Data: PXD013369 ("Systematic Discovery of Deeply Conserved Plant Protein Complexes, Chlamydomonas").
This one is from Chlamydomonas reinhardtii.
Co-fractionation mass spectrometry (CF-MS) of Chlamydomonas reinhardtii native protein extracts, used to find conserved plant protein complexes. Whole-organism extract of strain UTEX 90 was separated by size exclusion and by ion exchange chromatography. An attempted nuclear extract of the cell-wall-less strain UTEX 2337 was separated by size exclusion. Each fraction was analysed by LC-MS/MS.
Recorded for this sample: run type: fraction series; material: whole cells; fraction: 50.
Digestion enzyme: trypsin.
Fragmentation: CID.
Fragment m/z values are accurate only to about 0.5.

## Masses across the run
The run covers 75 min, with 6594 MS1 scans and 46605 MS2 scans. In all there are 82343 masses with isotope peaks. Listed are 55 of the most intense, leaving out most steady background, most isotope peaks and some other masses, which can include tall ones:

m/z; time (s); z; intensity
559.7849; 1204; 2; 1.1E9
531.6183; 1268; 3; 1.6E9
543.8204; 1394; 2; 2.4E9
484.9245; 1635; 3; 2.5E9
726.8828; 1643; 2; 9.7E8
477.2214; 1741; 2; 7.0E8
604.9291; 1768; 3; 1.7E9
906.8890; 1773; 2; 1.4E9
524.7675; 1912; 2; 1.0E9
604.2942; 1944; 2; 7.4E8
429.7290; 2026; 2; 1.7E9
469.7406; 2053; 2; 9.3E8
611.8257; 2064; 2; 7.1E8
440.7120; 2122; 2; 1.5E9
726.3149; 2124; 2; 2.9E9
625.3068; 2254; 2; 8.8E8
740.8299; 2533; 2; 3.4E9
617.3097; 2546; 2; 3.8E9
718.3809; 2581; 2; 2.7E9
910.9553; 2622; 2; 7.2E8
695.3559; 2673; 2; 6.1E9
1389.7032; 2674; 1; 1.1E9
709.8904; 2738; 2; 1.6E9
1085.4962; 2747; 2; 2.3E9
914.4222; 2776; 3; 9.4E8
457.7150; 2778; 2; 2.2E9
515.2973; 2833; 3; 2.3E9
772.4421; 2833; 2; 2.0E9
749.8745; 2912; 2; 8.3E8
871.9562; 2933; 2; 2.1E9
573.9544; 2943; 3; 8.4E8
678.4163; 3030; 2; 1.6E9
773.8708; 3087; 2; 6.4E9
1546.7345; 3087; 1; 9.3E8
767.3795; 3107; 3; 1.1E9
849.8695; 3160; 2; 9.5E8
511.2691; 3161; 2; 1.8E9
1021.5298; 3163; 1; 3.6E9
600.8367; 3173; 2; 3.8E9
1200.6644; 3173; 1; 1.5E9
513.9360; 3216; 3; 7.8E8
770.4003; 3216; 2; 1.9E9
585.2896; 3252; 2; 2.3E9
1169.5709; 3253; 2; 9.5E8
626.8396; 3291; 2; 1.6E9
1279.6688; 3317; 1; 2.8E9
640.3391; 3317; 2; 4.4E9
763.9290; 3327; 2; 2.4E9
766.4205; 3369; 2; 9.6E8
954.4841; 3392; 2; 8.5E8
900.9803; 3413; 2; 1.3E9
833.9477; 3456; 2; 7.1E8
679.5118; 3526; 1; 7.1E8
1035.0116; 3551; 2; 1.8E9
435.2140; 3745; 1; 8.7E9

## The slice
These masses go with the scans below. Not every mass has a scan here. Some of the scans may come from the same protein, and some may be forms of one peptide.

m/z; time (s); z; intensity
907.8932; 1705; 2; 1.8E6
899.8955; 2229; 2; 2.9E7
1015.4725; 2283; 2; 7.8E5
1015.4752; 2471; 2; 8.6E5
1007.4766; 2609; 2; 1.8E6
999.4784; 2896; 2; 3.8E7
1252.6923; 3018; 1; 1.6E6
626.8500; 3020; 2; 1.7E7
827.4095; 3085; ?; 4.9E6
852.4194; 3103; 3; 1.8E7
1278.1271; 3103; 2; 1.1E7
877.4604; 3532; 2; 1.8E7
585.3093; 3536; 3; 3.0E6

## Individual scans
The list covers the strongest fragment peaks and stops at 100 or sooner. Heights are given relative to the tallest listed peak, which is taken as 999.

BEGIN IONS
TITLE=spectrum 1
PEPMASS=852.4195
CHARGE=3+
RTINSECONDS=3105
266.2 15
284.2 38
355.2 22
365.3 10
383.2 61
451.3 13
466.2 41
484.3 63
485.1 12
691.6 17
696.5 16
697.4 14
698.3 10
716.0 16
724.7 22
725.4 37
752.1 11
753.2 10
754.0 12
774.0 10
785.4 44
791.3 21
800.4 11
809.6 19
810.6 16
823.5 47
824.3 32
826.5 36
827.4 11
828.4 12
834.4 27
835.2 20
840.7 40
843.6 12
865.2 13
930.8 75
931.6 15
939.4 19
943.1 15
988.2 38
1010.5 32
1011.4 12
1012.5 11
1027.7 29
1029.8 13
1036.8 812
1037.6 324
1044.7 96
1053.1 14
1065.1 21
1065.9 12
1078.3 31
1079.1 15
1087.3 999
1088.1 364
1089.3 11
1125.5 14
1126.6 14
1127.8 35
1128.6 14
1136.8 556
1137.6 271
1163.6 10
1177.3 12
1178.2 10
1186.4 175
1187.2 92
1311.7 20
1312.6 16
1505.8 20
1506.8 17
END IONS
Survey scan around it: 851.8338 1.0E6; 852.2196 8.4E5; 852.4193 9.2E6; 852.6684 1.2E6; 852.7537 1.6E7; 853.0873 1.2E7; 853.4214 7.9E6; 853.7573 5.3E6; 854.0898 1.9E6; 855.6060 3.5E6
Possible identities:
1. SPVVTPDIQIGHGEDAIEMDLYR (0.99)
Protein: ATP-dependent Clp protease proteolytic subunit (CHLRE_06g299650v5, A8INX1)
Annotated peaks: b3 at 284.2 | a4 at 355.2 | b4 at 383.2 | b5-H2O at 466.2 | b5 at 484.3 | b5 isotope at 485.1 | y22³⁺ at 823.5 | y6 at 826.5 | y6 isotope at 827.4 | y16²⁺ at 930.8 | y17²⁺ at 988.2 | y8 at 1010.5 | y8 isotope at 1011.4 | y18-H2O²⁺ at 1027.7 | y18²⁺ at 1036.8 | y19-H2O²⁺ at 1078.3 | y19²⁺ at 1087.3 | y20-H2O²⁺ at 1127.8 | y20²⁺ at 1136.8 | y21²⁺ at 1186.4 | y11 at 1311.7 | y11 isotope at 1312.6

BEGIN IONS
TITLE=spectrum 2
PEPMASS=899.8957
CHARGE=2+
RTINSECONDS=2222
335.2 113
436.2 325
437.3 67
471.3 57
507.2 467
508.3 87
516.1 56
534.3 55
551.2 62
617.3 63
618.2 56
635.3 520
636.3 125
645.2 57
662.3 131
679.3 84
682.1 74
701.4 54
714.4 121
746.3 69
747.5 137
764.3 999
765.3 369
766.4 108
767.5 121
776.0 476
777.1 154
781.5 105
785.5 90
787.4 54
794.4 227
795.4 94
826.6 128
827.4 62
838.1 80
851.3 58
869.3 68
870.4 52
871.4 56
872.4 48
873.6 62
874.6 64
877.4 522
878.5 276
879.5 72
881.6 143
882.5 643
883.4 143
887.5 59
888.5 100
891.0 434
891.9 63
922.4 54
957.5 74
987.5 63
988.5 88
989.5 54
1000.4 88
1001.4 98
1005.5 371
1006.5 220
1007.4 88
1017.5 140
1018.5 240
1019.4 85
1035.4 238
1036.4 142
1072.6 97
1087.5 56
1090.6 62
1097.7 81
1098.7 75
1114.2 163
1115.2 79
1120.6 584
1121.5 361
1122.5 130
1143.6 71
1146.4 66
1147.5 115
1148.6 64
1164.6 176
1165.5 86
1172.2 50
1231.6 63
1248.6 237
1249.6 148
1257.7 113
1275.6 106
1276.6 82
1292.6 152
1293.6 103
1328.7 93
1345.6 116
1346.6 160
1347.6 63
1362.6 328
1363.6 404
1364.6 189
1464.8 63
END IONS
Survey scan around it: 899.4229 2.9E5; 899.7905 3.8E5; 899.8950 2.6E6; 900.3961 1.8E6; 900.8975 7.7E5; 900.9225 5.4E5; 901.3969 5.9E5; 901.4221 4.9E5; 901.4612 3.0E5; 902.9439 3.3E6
Possible identities:
1. FTGMNQDQIEQATC[Carbamidomethyl]R (0.99)
Protein: ATP-dependent Clp protease proteolytic subunit (CHLRE_06g299650v5, A8INX1)
Annotated peaks: y2 at 335.2 | y3 at 436.2 | y4 at 507.2 | y4 isotope at 508.3 | b5-NH3 at 534.3 | b5 at 551.2 | y5-H2O at 617.3 | y5 at 635.3 | y5 isotope at 636.3 | b6-NH3 at 662.3 | b6 at 679.3 | y11²⁺ at 682.1 | y6-H2O at 746.3 | y12²⁺ at 747.5 | y6 at 764.3 | y6 isotope at 765.3 | y13²⁺ at 776.0 | b7 at 794.4 | b7 isotope at 795.4 | y14²⁺ at 826.6 | y7 at 877.4 | y7 isotope at 878.5 | parent-H2O²⁺ at 891.0 | b8 at 922.4 | y8-H2O at 987.5 | y8 at 1005.5 | y8 isotope at 1006.5 | b9-H2O at 1017.5 | b9-NH3 at 1018.5 | b9-NH3 isotope at 1019.4 | b9 at 1035.4 | b9 isotope at 1036.4 | y9 at 1120.6 | y9 isotope at 1121.5 | b10-H2O at 1146.4 | b10-NH3 at 1147.5 | b10-NH3 isotope at 1148.6 | b10 at 1164.6 | b10 isotope at 1165.5 | y10-NH3 at 1231.6 | y10 at 1248.6 | y10 isotope at 1249.6 | b11-NH3 at 1275.6 | b11-NH3 isotope at 1276.6 | b11 at 1292.6 | b11 isotope at 1293.6 | b12-H2O or y11-NH3 at 1345.6 | b12-NH3 at 1346.6 | b12-NH3 isotope at 1347.6 | y11 at 1362.6 | b12 at 1363.6 | b12 isotope at 1364.6 | b13 at 1464.8

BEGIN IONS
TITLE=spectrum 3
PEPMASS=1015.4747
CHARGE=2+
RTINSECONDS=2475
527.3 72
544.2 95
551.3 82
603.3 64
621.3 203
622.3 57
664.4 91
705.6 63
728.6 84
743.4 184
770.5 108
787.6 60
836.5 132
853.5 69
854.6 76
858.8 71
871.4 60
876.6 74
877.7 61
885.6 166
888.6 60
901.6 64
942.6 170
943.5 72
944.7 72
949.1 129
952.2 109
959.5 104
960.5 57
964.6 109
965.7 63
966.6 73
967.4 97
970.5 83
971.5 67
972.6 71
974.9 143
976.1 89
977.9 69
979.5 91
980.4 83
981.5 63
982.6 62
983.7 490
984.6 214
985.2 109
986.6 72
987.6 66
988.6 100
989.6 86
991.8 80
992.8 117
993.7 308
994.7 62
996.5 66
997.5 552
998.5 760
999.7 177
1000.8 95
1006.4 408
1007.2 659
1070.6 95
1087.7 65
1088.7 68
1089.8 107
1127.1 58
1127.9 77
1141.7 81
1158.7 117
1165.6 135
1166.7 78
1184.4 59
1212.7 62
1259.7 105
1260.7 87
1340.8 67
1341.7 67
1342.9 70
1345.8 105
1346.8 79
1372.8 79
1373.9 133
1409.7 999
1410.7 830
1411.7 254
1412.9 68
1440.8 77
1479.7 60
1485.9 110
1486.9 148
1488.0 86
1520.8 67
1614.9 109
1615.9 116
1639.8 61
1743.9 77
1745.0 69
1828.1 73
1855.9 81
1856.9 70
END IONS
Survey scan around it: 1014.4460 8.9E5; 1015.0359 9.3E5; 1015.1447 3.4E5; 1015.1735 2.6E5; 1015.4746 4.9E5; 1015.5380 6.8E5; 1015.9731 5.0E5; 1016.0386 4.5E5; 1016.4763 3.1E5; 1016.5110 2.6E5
Possible identities:
1. LM[Oxidation]MTQPM[Oxidation]GGSQGDIYQIK (0.70)
2. LMM[Oxidation]TQPM[Oxidation]GGSQGDIYQIK (0.20)
The fragments leave the site open.
Protein: ATP-dependent Clp protease proteolytic subunit (CHLRE_06g299650v5, A8INX1)
Annotated peaks, taking the likeliest candidate: y4 at 551.3 | b5-H2O at 603.3 | b5 at 621.3 | b5 isotope at 622.3 | y5 at 664.4 | y13²⁺ at 705.6 | y7 at 836.5 | y16²⁺ at 885.6 | y8 at 964.6 | y8 isotope at 965.7 | b9 at 979.5 | parent-H2O²⁺ at 1006.4 | y11 at 1165.6 | y11 isotope at 1166.7 | y13 at 1409.7 | y13 isotope at 1410.7 | b14 at 1479.7 | y14-NH3 at 1520.8

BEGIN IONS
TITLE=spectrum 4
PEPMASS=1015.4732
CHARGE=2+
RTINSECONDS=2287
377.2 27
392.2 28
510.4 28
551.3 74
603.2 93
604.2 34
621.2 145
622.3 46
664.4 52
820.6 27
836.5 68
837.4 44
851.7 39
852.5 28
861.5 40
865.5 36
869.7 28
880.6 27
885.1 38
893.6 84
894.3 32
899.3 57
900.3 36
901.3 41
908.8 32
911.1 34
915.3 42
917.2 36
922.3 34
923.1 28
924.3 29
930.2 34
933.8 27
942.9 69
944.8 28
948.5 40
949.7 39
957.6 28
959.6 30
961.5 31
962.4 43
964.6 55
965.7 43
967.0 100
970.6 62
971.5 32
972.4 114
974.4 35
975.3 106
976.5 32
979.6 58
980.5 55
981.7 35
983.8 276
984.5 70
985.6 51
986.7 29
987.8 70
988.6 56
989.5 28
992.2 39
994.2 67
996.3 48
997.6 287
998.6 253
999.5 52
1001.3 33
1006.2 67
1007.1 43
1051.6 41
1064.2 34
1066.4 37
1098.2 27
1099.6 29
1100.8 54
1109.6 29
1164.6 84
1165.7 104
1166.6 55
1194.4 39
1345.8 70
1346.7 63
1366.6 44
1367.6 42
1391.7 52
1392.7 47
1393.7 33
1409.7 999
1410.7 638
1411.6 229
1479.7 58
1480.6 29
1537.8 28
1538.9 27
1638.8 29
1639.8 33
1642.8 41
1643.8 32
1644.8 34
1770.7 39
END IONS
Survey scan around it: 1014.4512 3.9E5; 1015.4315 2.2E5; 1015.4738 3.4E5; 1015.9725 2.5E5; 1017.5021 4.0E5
Possible identities:
1. LMM[Oxidation]TQPM[Oxidation]GGSQGDIYQIK (0.80)
2. LM[Oxidation]MTQPM[Oxidation]GGSQGDIYQIK (0.20)
The fragments leave the site open.
Protein: ATP-dependent Clp protease proteolytic subunit (CHLRE_06g299650v5, A8INX1)
Annotated peaks, taking the likeliest candidate: b3 at 392.2 | y4 at 551.3 | b5-H2O at 603.2 | b5 at 621.2 | b5 isotope at 622.3 | y5 at 664.4 | y7 at 836.5 | b7 at 865.5 | y16²⁺ at 893.6 | b9-H2O at 961.5 | b9-NH3 at 962.4 | y8 at 964.6 | y8 isotope at 965.7 | y9 at 1051.6 | b10 at 1066.4 | y11 at 1165.7 | b11 at 1194.4 | b13 at 1366.6 | b13 isotope at 1367.6 | y13-H2O at 1391.7 | y13 at 1409.7 | y13 isotope at 1410.7 | b14 at 1479.7 | b14 isotope at 1480.6 | y14 at 1537.8 | y14 isotope at 1538.9 | y15 at 1638.8 | y15 isotope at 1639.8 | b15 at 1642.8 | b15 isotope at 1643.8 | b16 at 1770.7

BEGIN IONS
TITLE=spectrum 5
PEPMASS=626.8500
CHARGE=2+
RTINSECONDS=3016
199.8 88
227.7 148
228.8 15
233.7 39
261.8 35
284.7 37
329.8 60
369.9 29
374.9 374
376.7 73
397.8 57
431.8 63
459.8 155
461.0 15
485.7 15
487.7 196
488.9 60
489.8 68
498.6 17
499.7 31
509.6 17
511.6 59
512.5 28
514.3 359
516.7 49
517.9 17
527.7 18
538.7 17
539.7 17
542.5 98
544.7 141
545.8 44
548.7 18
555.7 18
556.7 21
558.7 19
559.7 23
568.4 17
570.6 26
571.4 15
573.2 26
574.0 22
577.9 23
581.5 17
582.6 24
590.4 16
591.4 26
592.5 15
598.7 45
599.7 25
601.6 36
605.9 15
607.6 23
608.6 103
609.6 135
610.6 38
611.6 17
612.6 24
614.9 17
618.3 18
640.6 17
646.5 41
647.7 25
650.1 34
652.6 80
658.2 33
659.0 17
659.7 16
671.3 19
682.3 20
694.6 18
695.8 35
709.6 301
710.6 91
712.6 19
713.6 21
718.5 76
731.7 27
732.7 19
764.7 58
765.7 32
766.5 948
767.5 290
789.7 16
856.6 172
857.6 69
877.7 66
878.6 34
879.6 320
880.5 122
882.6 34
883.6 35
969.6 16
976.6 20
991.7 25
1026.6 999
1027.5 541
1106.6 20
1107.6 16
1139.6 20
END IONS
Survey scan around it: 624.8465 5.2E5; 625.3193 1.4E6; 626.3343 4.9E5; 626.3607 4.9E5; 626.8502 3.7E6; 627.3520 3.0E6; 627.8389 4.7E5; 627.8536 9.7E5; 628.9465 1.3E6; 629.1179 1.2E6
Possible identities:
1. IIFIGGYINDK (0.99)
Protein: ATP-dependent Clp protease proteolytic subunit (CHLRE_06g299650v5, A8INX1)
Annotated peaks: b4 at 487.7 | b4 isotope at 488.9 | b5 at 544.7 | b5 isotope at 545.8 | b6 at 601.6 | y5 at 652.6 | y6 at 709.6 | y6 isotope at 710.6 | b7 at 764.7 | b7 isotope at 765.7 | y7 at 766.5 | y7 isotope at 767.5 | b8 at 877.7 | b8 isotope at 878.6 | y8 at 879.6 | y8 isotope at 880.5 | b9 at 991.7 | y9 at 1026.6 | y9 isotope at 1027.5

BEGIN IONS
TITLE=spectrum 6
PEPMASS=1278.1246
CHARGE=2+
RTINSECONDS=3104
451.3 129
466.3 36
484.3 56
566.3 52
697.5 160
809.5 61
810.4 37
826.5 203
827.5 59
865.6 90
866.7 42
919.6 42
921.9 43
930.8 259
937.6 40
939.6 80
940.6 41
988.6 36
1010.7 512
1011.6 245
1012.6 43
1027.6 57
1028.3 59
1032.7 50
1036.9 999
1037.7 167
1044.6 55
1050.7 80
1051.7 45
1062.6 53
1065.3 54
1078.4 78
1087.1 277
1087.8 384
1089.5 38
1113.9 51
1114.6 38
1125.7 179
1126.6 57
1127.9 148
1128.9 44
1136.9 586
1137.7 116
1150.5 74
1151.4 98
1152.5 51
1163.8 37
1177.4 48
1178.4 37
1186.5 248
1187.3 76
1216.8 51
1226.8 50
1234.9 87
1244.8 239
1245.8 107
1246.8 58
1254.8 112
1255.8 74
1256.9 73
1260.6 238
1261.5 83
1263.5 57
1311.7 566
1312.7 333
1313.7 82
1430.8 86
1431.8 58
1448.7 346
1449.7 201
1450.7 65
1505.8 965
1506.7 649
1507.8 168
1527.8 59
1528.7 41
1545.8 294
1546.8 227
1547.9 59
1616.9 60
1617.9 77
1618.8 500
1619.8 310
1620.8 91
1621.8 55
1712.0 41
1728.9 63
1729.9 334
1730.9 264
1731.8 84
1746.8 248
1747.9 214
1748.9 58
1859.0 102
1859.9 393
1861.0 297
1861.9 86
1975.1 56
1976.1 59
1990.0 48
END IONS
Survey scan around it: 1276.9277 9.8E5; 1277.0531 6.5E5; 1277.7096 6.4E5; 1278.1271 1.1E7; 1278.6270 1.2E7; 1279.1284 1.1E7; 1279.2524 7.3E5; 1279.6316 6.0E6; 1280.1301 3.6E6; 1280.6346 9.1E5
Same neutral mass as scan 1, in a different charge state and at about the same time. The peaks in common include that scan's y6, y8, y11, y16²⁺, y18²⁺, y19²⁺, y20²⁺ and y21²⁺.
Possible identities:
1. SPVVTPDIQIGHGEDAIEMDLYR (0.99)
Protein: ATP-dependent Clp protease proteolytic subunit (CHLRE_06g299650v5, A8INX1)
Annotated peaks: y3 at 451.3 | b5-H2O at 466.3 | b5 at 484.3 | y4 at 566.3 | y5 at 697.5 | y6 at 826.5 | y6 isotope at 827.5 | b9-H2O at 919.6 | y16²⁺ at 930.8 | b9 at 937.6 | y7 at 939.6 | y7 isotope at 940.6 | y8 at 1010.7 | y8 isotope at 1011.6 | y18-H2O²⁺ at 1027.6 | b10-H2O at 1032.7 | y18²⁺ at 1036.9 | b10 at 1050.7 | b10 isotope at 1051.7 | y19²⁺ at 1087.1 | y9 at 1125.7 | y9 isotope at 1126.6 | y20²⁺ at 1136.9 | y21²⁺ at 1186.5 | a12 at 1216.8 | b12-H2O at 1226.8 | y22²⁺ at 1234.9 | b12 at 1244.8 | b12 isotope at 1245.8 | y10 at 1254.8 | y10 isotope at 1255.8 | y11 at 1311.7 | y11 isotope at 1312.7 | b14 at 1430.8 | y12 at 1448.7 | y12 isotope at 1449.7 | y13 at 1505.8 | y13 isotope at 1506.7 | b15-H2O at 1527.8 | b15 at 1545.8 | b15 isotope at 1546.8 | b16 at 1616.9 | y14 at 1618.8 | y14 isotope at 1619.8 | b17-H2O at 1712.0 | y15-H2O at 1728.9 | b17 at 1729.9 | b17 isotope at 1730.9 | y15 at 1746.8 | y15 isotope at 1747.9 | b18 at 1859.0 | y16 at 1859.9 | y16 isotope at 1861.0 | y17 at 1975.1 | y17 isotope at 1976.1 | b19 at 1990.0

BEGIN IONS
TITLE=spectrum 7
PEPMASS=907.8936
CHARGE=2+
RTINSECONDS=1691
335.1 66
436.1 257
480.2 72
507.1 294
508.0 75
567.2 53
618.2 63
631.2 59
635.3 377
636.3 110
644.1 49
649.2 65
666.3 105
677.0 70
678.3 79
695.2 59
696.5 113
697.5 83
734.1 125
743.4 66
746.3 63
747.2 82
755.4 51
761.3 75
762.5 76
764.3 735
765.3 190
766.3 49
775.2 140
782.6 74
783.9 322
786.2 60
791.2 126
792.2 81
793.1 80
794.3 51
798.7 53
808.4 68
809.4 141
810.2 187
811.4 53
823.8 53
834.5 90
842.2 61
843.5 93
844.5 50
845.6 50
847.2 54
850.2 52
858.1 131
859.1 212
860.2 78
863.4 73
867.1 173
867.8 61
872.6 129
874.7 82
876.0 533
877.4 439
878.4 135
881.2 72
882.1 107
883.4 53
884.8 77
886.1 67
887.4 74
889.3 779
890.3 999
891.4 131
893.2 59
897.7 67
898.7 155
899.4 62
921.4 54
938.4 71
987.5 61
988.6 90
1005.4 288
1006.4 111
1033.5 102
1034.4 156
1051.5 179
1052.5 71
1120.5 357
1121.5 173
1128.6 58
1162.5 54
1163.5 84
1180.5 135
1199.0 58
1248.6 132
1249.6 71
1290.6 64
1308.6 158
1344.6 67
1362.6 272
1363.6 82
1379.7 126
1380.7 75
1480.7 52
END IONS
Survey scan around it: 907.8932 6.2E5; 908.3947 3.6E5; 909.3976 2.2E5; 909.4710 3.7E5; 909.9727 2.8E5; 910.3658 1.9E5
Compared with scan 2, the neutral mass is about 16.00 Da heavier. The peaks in common include that scan's y4, y5, y6, y7, y8, y9, y10 and y11. Moved by the same mass: that scan's b5 to 567.2, b6 to 695.2, b7 to 810.2, b8 to 938.4, b9 to 1051.5.
Possible identities:
1. FTGM[Oxidation]NQDQIEQATC[Carbamidomethyl]R (0.99)
Protein: ATP-dependent Clp protease proteolytic subunit (CHLRE_06g299650v5, A8INX1)
Annotated peaks: y2 at 335.1 | y3 at 436.1 | y4 at 507.1 | y4 isotope at 508.0 | b5 at 567.2 | y5-NH3 at 618.2 | y5 at 635.3 | y5 isotope at 636.3 | b6-NH3 at 678.3 | b6 at 695.2 | y12²⁺ at 755.4 | y6 at 764.3 | y6 isotope at 765.3 | y13²⁺ at 783.9 | b7 at 810.2 | b7 isotope at 811.4 | y14²⁺ at 834.5 | y7 at 877.4 | y7 isotope at 878.4 | b8-NH3 at 921.4 | b8 at 938.4 | y8-H2O at 987.5 | y8 at 1005.4 | y8 isotope at 1006.4 | b9-H2O at 1033.5 | b9-NH3 at 1034.4 | b9 at 1051.5 | b9 isotope at 1052.5 | y9 at 1120.5 | y9 isotope at 1121.5 | b10-H2O at 1162.5 | b10-NH3 at 1163.5 | b10 at 1180.5 | y10 at 1248.6 | y10 isotope at 1249.6 | b11-H2O at 1290.6 | b11 at 1308.6 | y11-H2O at 1344.6 | y11 at 1362.6 | y11 isotope at 1363.6 | b12 at 1379.7 | b12 isotope at 1380.7 | b13 at 1480.7

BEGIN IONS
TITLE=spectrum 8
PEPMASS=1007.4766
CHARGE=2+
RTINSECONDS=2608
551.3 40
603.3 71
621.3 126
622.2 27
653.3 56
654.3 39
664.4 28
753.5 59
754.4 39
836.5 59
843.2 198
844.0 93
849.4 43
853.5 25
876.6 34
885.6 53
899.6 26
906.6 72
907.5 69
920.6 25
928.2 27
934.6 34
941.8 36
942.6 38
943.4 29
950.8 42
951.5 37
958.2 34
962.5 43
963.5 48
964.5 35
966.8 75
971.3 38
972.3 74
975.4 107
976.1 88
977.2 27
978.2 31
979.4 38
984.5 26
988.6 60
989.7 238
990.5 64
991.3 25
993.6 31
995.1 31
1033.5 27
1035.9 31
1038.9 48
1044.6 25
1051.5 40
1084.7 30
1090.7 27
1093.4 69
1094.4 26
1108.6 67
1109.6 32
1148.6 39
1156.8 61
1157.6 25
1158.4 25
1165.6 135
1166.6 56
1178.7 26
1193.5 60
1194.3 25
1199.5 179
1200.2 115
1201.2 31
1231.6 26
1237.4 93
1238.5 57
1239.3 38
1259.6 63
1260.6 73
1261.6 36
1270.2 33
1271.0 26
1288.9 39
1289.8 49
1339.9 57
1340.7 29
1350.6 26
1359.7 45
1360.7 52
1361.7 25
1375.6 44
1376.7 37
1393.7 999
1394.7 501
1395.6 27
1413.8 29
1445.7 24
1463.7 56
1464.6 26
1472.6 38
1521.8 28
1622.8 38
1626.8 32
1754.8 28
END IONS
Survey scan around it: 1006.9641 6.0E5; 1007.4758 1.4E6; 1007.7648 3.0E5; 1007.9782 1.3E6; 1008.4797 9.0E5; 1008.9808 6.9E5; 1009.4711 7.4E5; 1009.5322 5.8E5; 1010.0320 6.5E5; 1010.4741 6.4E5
Possible identities:
1. LMM[Oxidation]TQPMGGSQGDIYQIK (0.85)
2. LM[Oxidation]MTQPMGGSQGDIYQIK (0.10)
The fragments leave the site open.
Protein: ATP-dependent Clp protease proteolytic subunit (CHLRE_06g299650v5, A8INX1)
Annotated peaks, taking the likeliest candidate: y4 at 551.3 | b5-H2O at 603.3 | b5 at 621.3 | b5 isotope at 622.2 | y5 at 664.4 | y7 at 836.5 | b7 at 849.4 | b9 at 963.5 | y9 at 1051.5 | y10-H2O at 1090.7 | y10 at 1108.6 | y10 isotope at 1109.6 | y11-NH3 at 1148.6 | y11 at 1165.6 | y11 isotope at 1166.6 | b13 at 1350.6 | y13 at 1393.7 | y13 isotope at 1394.7 | b14-H2O at 1445.7 | b14 at 1463.7 | b14 isotope at 1464.6 | y14 at 1521.8 | y15 at 1622.8 | b15 at 1626.8 | b16 at 1754.8

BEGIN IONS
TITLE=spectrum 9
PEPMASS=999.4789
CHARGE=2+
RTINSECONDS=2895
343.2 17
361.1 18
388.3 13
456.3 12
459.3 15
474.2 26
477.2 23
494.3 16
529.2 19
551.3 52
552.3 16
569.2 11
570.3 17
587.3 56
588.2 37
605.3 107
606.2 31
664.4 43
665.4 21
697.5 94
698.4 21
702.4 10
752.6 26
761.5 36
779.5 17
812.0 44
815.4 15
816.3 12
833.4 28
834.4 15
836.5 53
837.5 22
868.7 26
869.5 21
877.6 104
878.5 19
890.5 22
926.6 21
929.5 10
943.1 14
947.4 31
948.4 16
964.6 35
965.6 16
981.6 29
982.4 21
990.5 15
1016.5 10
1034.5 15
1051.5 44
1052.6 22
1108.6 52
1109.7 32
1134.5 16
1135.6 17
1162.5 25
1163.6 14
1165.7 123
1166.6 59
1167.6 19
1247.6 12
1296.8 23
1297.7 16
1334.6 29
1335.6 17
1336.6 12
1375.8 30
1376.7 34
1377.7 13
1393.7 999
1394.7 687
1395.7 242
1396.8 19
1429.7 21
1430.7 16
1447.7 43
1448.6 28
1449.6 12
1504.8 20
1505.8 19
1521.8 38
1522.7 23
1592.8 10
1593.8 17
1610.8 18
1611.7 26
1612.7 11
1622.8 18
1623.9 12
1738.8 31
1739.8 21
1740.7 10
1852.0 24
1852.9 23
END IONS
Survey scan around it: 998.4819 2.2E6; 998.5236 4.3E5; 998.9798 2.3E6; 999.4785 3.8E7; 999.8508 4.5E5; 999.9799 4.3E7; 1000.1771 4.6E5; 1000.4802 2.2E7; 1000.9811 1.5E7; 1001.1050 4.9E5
Relative to scan 8, the neutral mass is about 16.00 Da lighter. Recurring here: scan 8's y4, y5, y7, y9, y10, y11, y13 and y14. Moved by the same mass: scan 8's b5 to 605.3, b7 to 833.4, b9 to 947.4, b13 to 1334.6, b14 to 1447.7.
Possible identities:
1. LMMTQPMGGSQGDIYQIK (0.99)
Protein: ATP-dependent Clp protease proteolytic subunit (CHLRE_06g299650v5, A8INX1)
Annotated peaks: y3 at 388.3 | b4 at 477.2 | y4 at 551.3 | y4 isotope at 552.3 | b5-H2O at 587.3 | b5 at 605.3 | b5 isotope at 606.2 | y5 at 664.4 | y5 isotope at 665.4 | y13²⁺ at 697.5 | y6 at 779.5 | y15²⁺ at 812.0 | b7 at 833.4 | b7 isotope at 834.4 | y7 at 836.5 | y7 isotope at 837.5 | y16²⁺ at 877.6 | b8 at 890.5 | b9 at 947.4 | b9 isotope at 948.4 | y8 at 964.6 | y8 isotope at 965.6 | y9 at 1051.5 | y9 isotope at 1052.6 | y10 at 1108.6 | y10 isotope at 1109.7 | b11 at 1162.5 | b11 isotope at 1163.6 | y11 at 1165.7 | y11 isotope at 1166.6 | b13 at 1334.6 | b13 isotope at 1335.6 | y13-H2O at 1375.8 | y13-NH3 at 1376.7 | y13-NH3 isotope at 1377.7 | y13 at 1393.7 | y13 isotope at 1394.7 | b14-H2O at 1429.7 | b14 at 1447.7 | b14 isotope at 1448.6 | y14 at 1521.8 | y14 isotope at 1522.7 | b15 at 1610.8 | b16 at 1738.8 | b16 isotope at 1739.8 | b17 at 1852.0 | b17 isotope at 1852.9

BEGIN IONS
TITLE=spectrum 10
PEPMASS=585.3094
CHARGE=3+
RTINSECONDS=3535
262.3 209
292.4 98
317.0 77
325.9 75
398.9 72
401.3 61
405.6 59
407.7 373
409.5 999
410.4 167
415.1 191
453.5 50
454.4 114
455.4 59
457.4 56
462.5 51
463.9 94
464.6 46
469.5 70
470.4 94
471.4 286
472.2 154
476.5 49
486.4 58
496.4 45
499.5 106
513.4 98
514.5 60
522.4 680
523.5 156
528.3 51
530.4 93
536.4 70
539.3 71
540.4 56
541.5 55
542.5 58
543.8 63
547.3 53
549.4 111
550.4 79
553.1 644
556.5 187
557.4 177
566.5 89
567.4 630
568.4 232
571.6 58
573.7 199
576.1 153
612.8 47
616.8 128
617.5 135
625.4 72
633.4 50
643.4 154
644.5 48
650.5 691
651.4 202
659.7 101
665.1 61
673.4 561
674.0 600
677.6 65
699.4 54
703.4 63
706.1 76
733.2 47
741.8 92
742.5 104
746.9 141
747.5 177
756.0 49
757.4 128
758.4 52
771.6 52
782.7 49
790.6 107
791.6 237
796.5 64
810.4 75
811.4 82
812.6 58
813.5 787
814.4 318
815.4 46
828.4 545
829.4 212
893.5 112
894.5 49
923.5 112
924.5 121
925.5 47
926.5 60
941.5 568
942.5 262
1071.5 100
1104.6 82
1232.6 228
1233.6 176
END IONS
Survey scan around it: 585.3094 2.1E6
Possible identities:
1. ATVEELNALYQIFSR (0.99)
Protein: ATP-dependent Clp protease proteolytic subunit (CHLRE_06g299650v5, A8INX1)
Annotated peaks: b4 at 401.3 | y3 at 409.5 | y3 isotope at 410.4 | b8²⁺ at 415.1 | y7²⁺ at 463.9 | b9²⁺ at 471.4 | y8²⁺ at 499.5 | y4 at 522.4 | y4 isotope at 523.5 | b5 at 530.4 | b10²⁺ at 553.1 | y9²⁺ at 556.5 | y10²⁺ at 612.8 | b11²⁺ at 616.8 | b6-H2O at 625.4 | y5-NH3 at 633.4 | b6 at 643.4 | b6 isotope at 644.5 | y5 at 650.5 | y5 isotope at 651.4 | b12²⁺ at 673.4 | y11²⁺ at 677.6 | y12²⁺ at 741.8 | b13²⁺ at 746.9 | b7 at 757.4 | b7 isotope at 758.4 | b14²⁺ at 790.6 | y13²⁺ at 791.6 | b8-H2O at 810.4 | b8-NH3 at 811.4 | y6 at 813.5 | y6 isotope at 814.4 | b8 at 828.4 | b8 isotope at 829.4 | b9-H2O at 923.5 | y7 at 926.5 | b9 at 941.5 | b9 isotope at 942.5 | b10 at 1104.6 | b11 at 1232.6 | b11 isotope at 1233.6

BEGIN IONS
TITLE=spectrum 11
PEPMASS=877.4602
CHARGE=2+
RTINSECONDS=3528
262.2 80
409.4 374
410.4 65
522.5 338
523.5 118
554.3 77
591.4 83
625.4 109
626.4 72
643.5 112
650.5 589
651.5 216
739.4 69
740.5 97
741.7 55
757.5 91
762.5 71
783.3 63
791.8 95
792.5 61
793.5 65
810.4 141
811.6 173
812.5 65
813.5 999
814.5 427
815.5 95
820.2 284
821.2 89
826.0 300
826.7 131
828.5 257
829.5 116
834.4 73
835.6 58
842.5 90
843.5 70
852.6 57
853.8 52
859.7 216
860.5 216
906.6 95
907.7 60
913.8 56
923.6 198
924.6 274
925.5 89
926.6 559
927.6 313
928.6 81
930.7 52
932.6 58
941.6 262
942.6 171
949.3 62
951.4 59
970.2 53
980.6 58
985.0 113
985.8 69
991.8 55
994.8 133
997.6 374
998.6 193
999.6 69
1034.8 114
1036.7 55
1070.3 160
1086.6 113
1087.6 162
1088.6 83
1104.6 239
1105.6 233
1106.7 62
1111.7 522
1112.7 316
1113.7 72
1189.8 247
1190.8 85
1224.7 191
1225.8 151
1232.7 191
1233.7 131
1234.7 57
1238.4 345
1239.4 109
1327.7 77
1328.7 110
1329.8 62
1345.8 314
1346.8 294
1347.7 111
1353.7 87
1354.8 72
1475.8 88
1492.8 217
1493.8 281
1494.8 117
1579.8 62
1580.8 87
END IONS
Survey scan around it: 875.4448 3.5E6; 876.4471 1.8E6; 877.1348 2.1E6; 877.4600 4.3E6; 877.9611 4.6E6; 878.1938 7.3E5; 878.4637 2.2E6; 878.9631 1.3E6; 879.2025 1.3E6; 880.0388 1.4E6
Same neutral mass as scan 10, at another charge and at about the same time. The peaks in common include that scan's b9, b10, b11, y3, y4, y5, y6 and y7.
Possible identities:
1. ATVEELNALYQIFSR (0.99)
Protein: ATP-dependent Clp protease proteolytic subunit (CHLRE_06g299650v5, A8INX1)
Annotated peaks: y2 at 262.2 | y3 at 409.4 | y3 isotope at 410.4 | y4 at 522.5 | y4 isotope at 523.5 | b6-H2O at 625.4 | b6 at 643.5 | y5 at 650.5 | y5 isotope at 651.5 | b7-H2O at 739.4 | b7-NH3 at 740.5 | b7 at 757.5 | b8-H2O at 810.4 | y6 at 813.5 | y6 isotope at 814.5 | b8 at 828.5 | b8 isotope at 829.5 | b9-H2O at 923.6 | b9-NH3 at 924.6 | b9-NH3 isotope at 925.5 | y7 at 926.6 | y7 isotope at 927.6 | b9 at 941.6 | b9 isotope at 942.6 | y8-NH3 at 980.6 | y8 at 997.6 | y8 isotope at 998.6 | b10-H2O at 1086.6 | b10-NH3 at 1087.6 | b10-NH3 isotope at 1088.6 | b10 at 1104.6 | y9 at 1111.7 | y9 isotope at 1112.7 | y10 at 1224.7 | y10 isotope at 1225.8 | b11 at 1232.7 | b11 isotope at 1233.7 | b12-H2O at 1327.7 | b12-NH3 at 1328.7 | b12-NH3 isotope at 1329.8 | b12 at 1345.8 | b12 isotope at 1346.8 | y11 at 1353.7 | y11 isotope at 1354.8 | b13-NH3 at 1475.8 | b13 at 1492.8 | b14 at 1579.8

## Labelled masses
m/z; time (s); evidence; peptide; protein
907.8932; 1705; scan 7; FTGM[Oxidation]NQDQIEQATC[Carbamidomethyl]R; ATP-dependent Clp protease proteolytic subunit (A8INX1)
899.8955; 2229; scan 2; FTGMNQDQIEQATC[Carbamidomethyl]R; ATP-dependent Clp protease proteolytic subunit (A8INX1)
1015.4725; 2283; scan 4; LMM[Oxidation]TQPM[Oxidation]GGSQGDIYQIK (site uncertain); ATP-dependent Clp protease proteolytic subunit (A8INX1)
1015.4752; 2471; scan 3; LM[Oxidation]MTQPM[Oxidation]GGSQGDIYQIK (site uncertain); ATP-dependent Clp protease proteolytic subunit (A8INX1)
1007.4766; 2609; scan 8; LMM[Oxidation]TQPMGGSQGDIYQIK (site uncertain); ATP-dependent Clp protease proteolytic subunit (A8INX1)
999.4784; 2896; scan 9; LMMTQPMGGSQGDIYQIK; ATP-dependent Clp protease proteolytic subunit (A8INX1)
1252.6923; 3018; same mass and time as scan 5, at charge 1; IIFIGGYINDK; ATP-dependent Clp protease proteolytic subunit (A8INX1)
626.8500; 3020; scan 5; IIFIGGYINDK; ATP-dependent Clp protease proteolytic subunit (A8INX1)
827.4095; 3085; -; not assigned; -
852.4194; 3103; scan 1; SPVVTPDIQIGHGEDAIEMDLYR; ATP-dependent Clp protease proteolytic subunit (A8INX1)
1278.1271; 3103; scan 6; SPVVTPDIQIGHGEDAIEMDLYR; ATP-dependent Clp protease proteolytic subunit (A8INX1)
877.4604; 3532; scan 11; ATVEELNALYQIFSR; ATP-dependent Clp protease proteolytic subunit (A8INX1)
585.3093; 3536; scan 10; ATVEELNALYQIFSR; ATP-dependent Clp protease proteolytic subunit (A8INX1)

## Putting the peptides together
- Scans 1, 2, 3, 4, 5, 6, 7, 8, 9, 10 and 11: 5 peptides of ATP-dependent Clp protease proteolytic subunit (CHLRE_06g299650v5, A8INX1). These scans cover residues 57-79, 86-96, 177-209 and 214-228 of its 283 residues.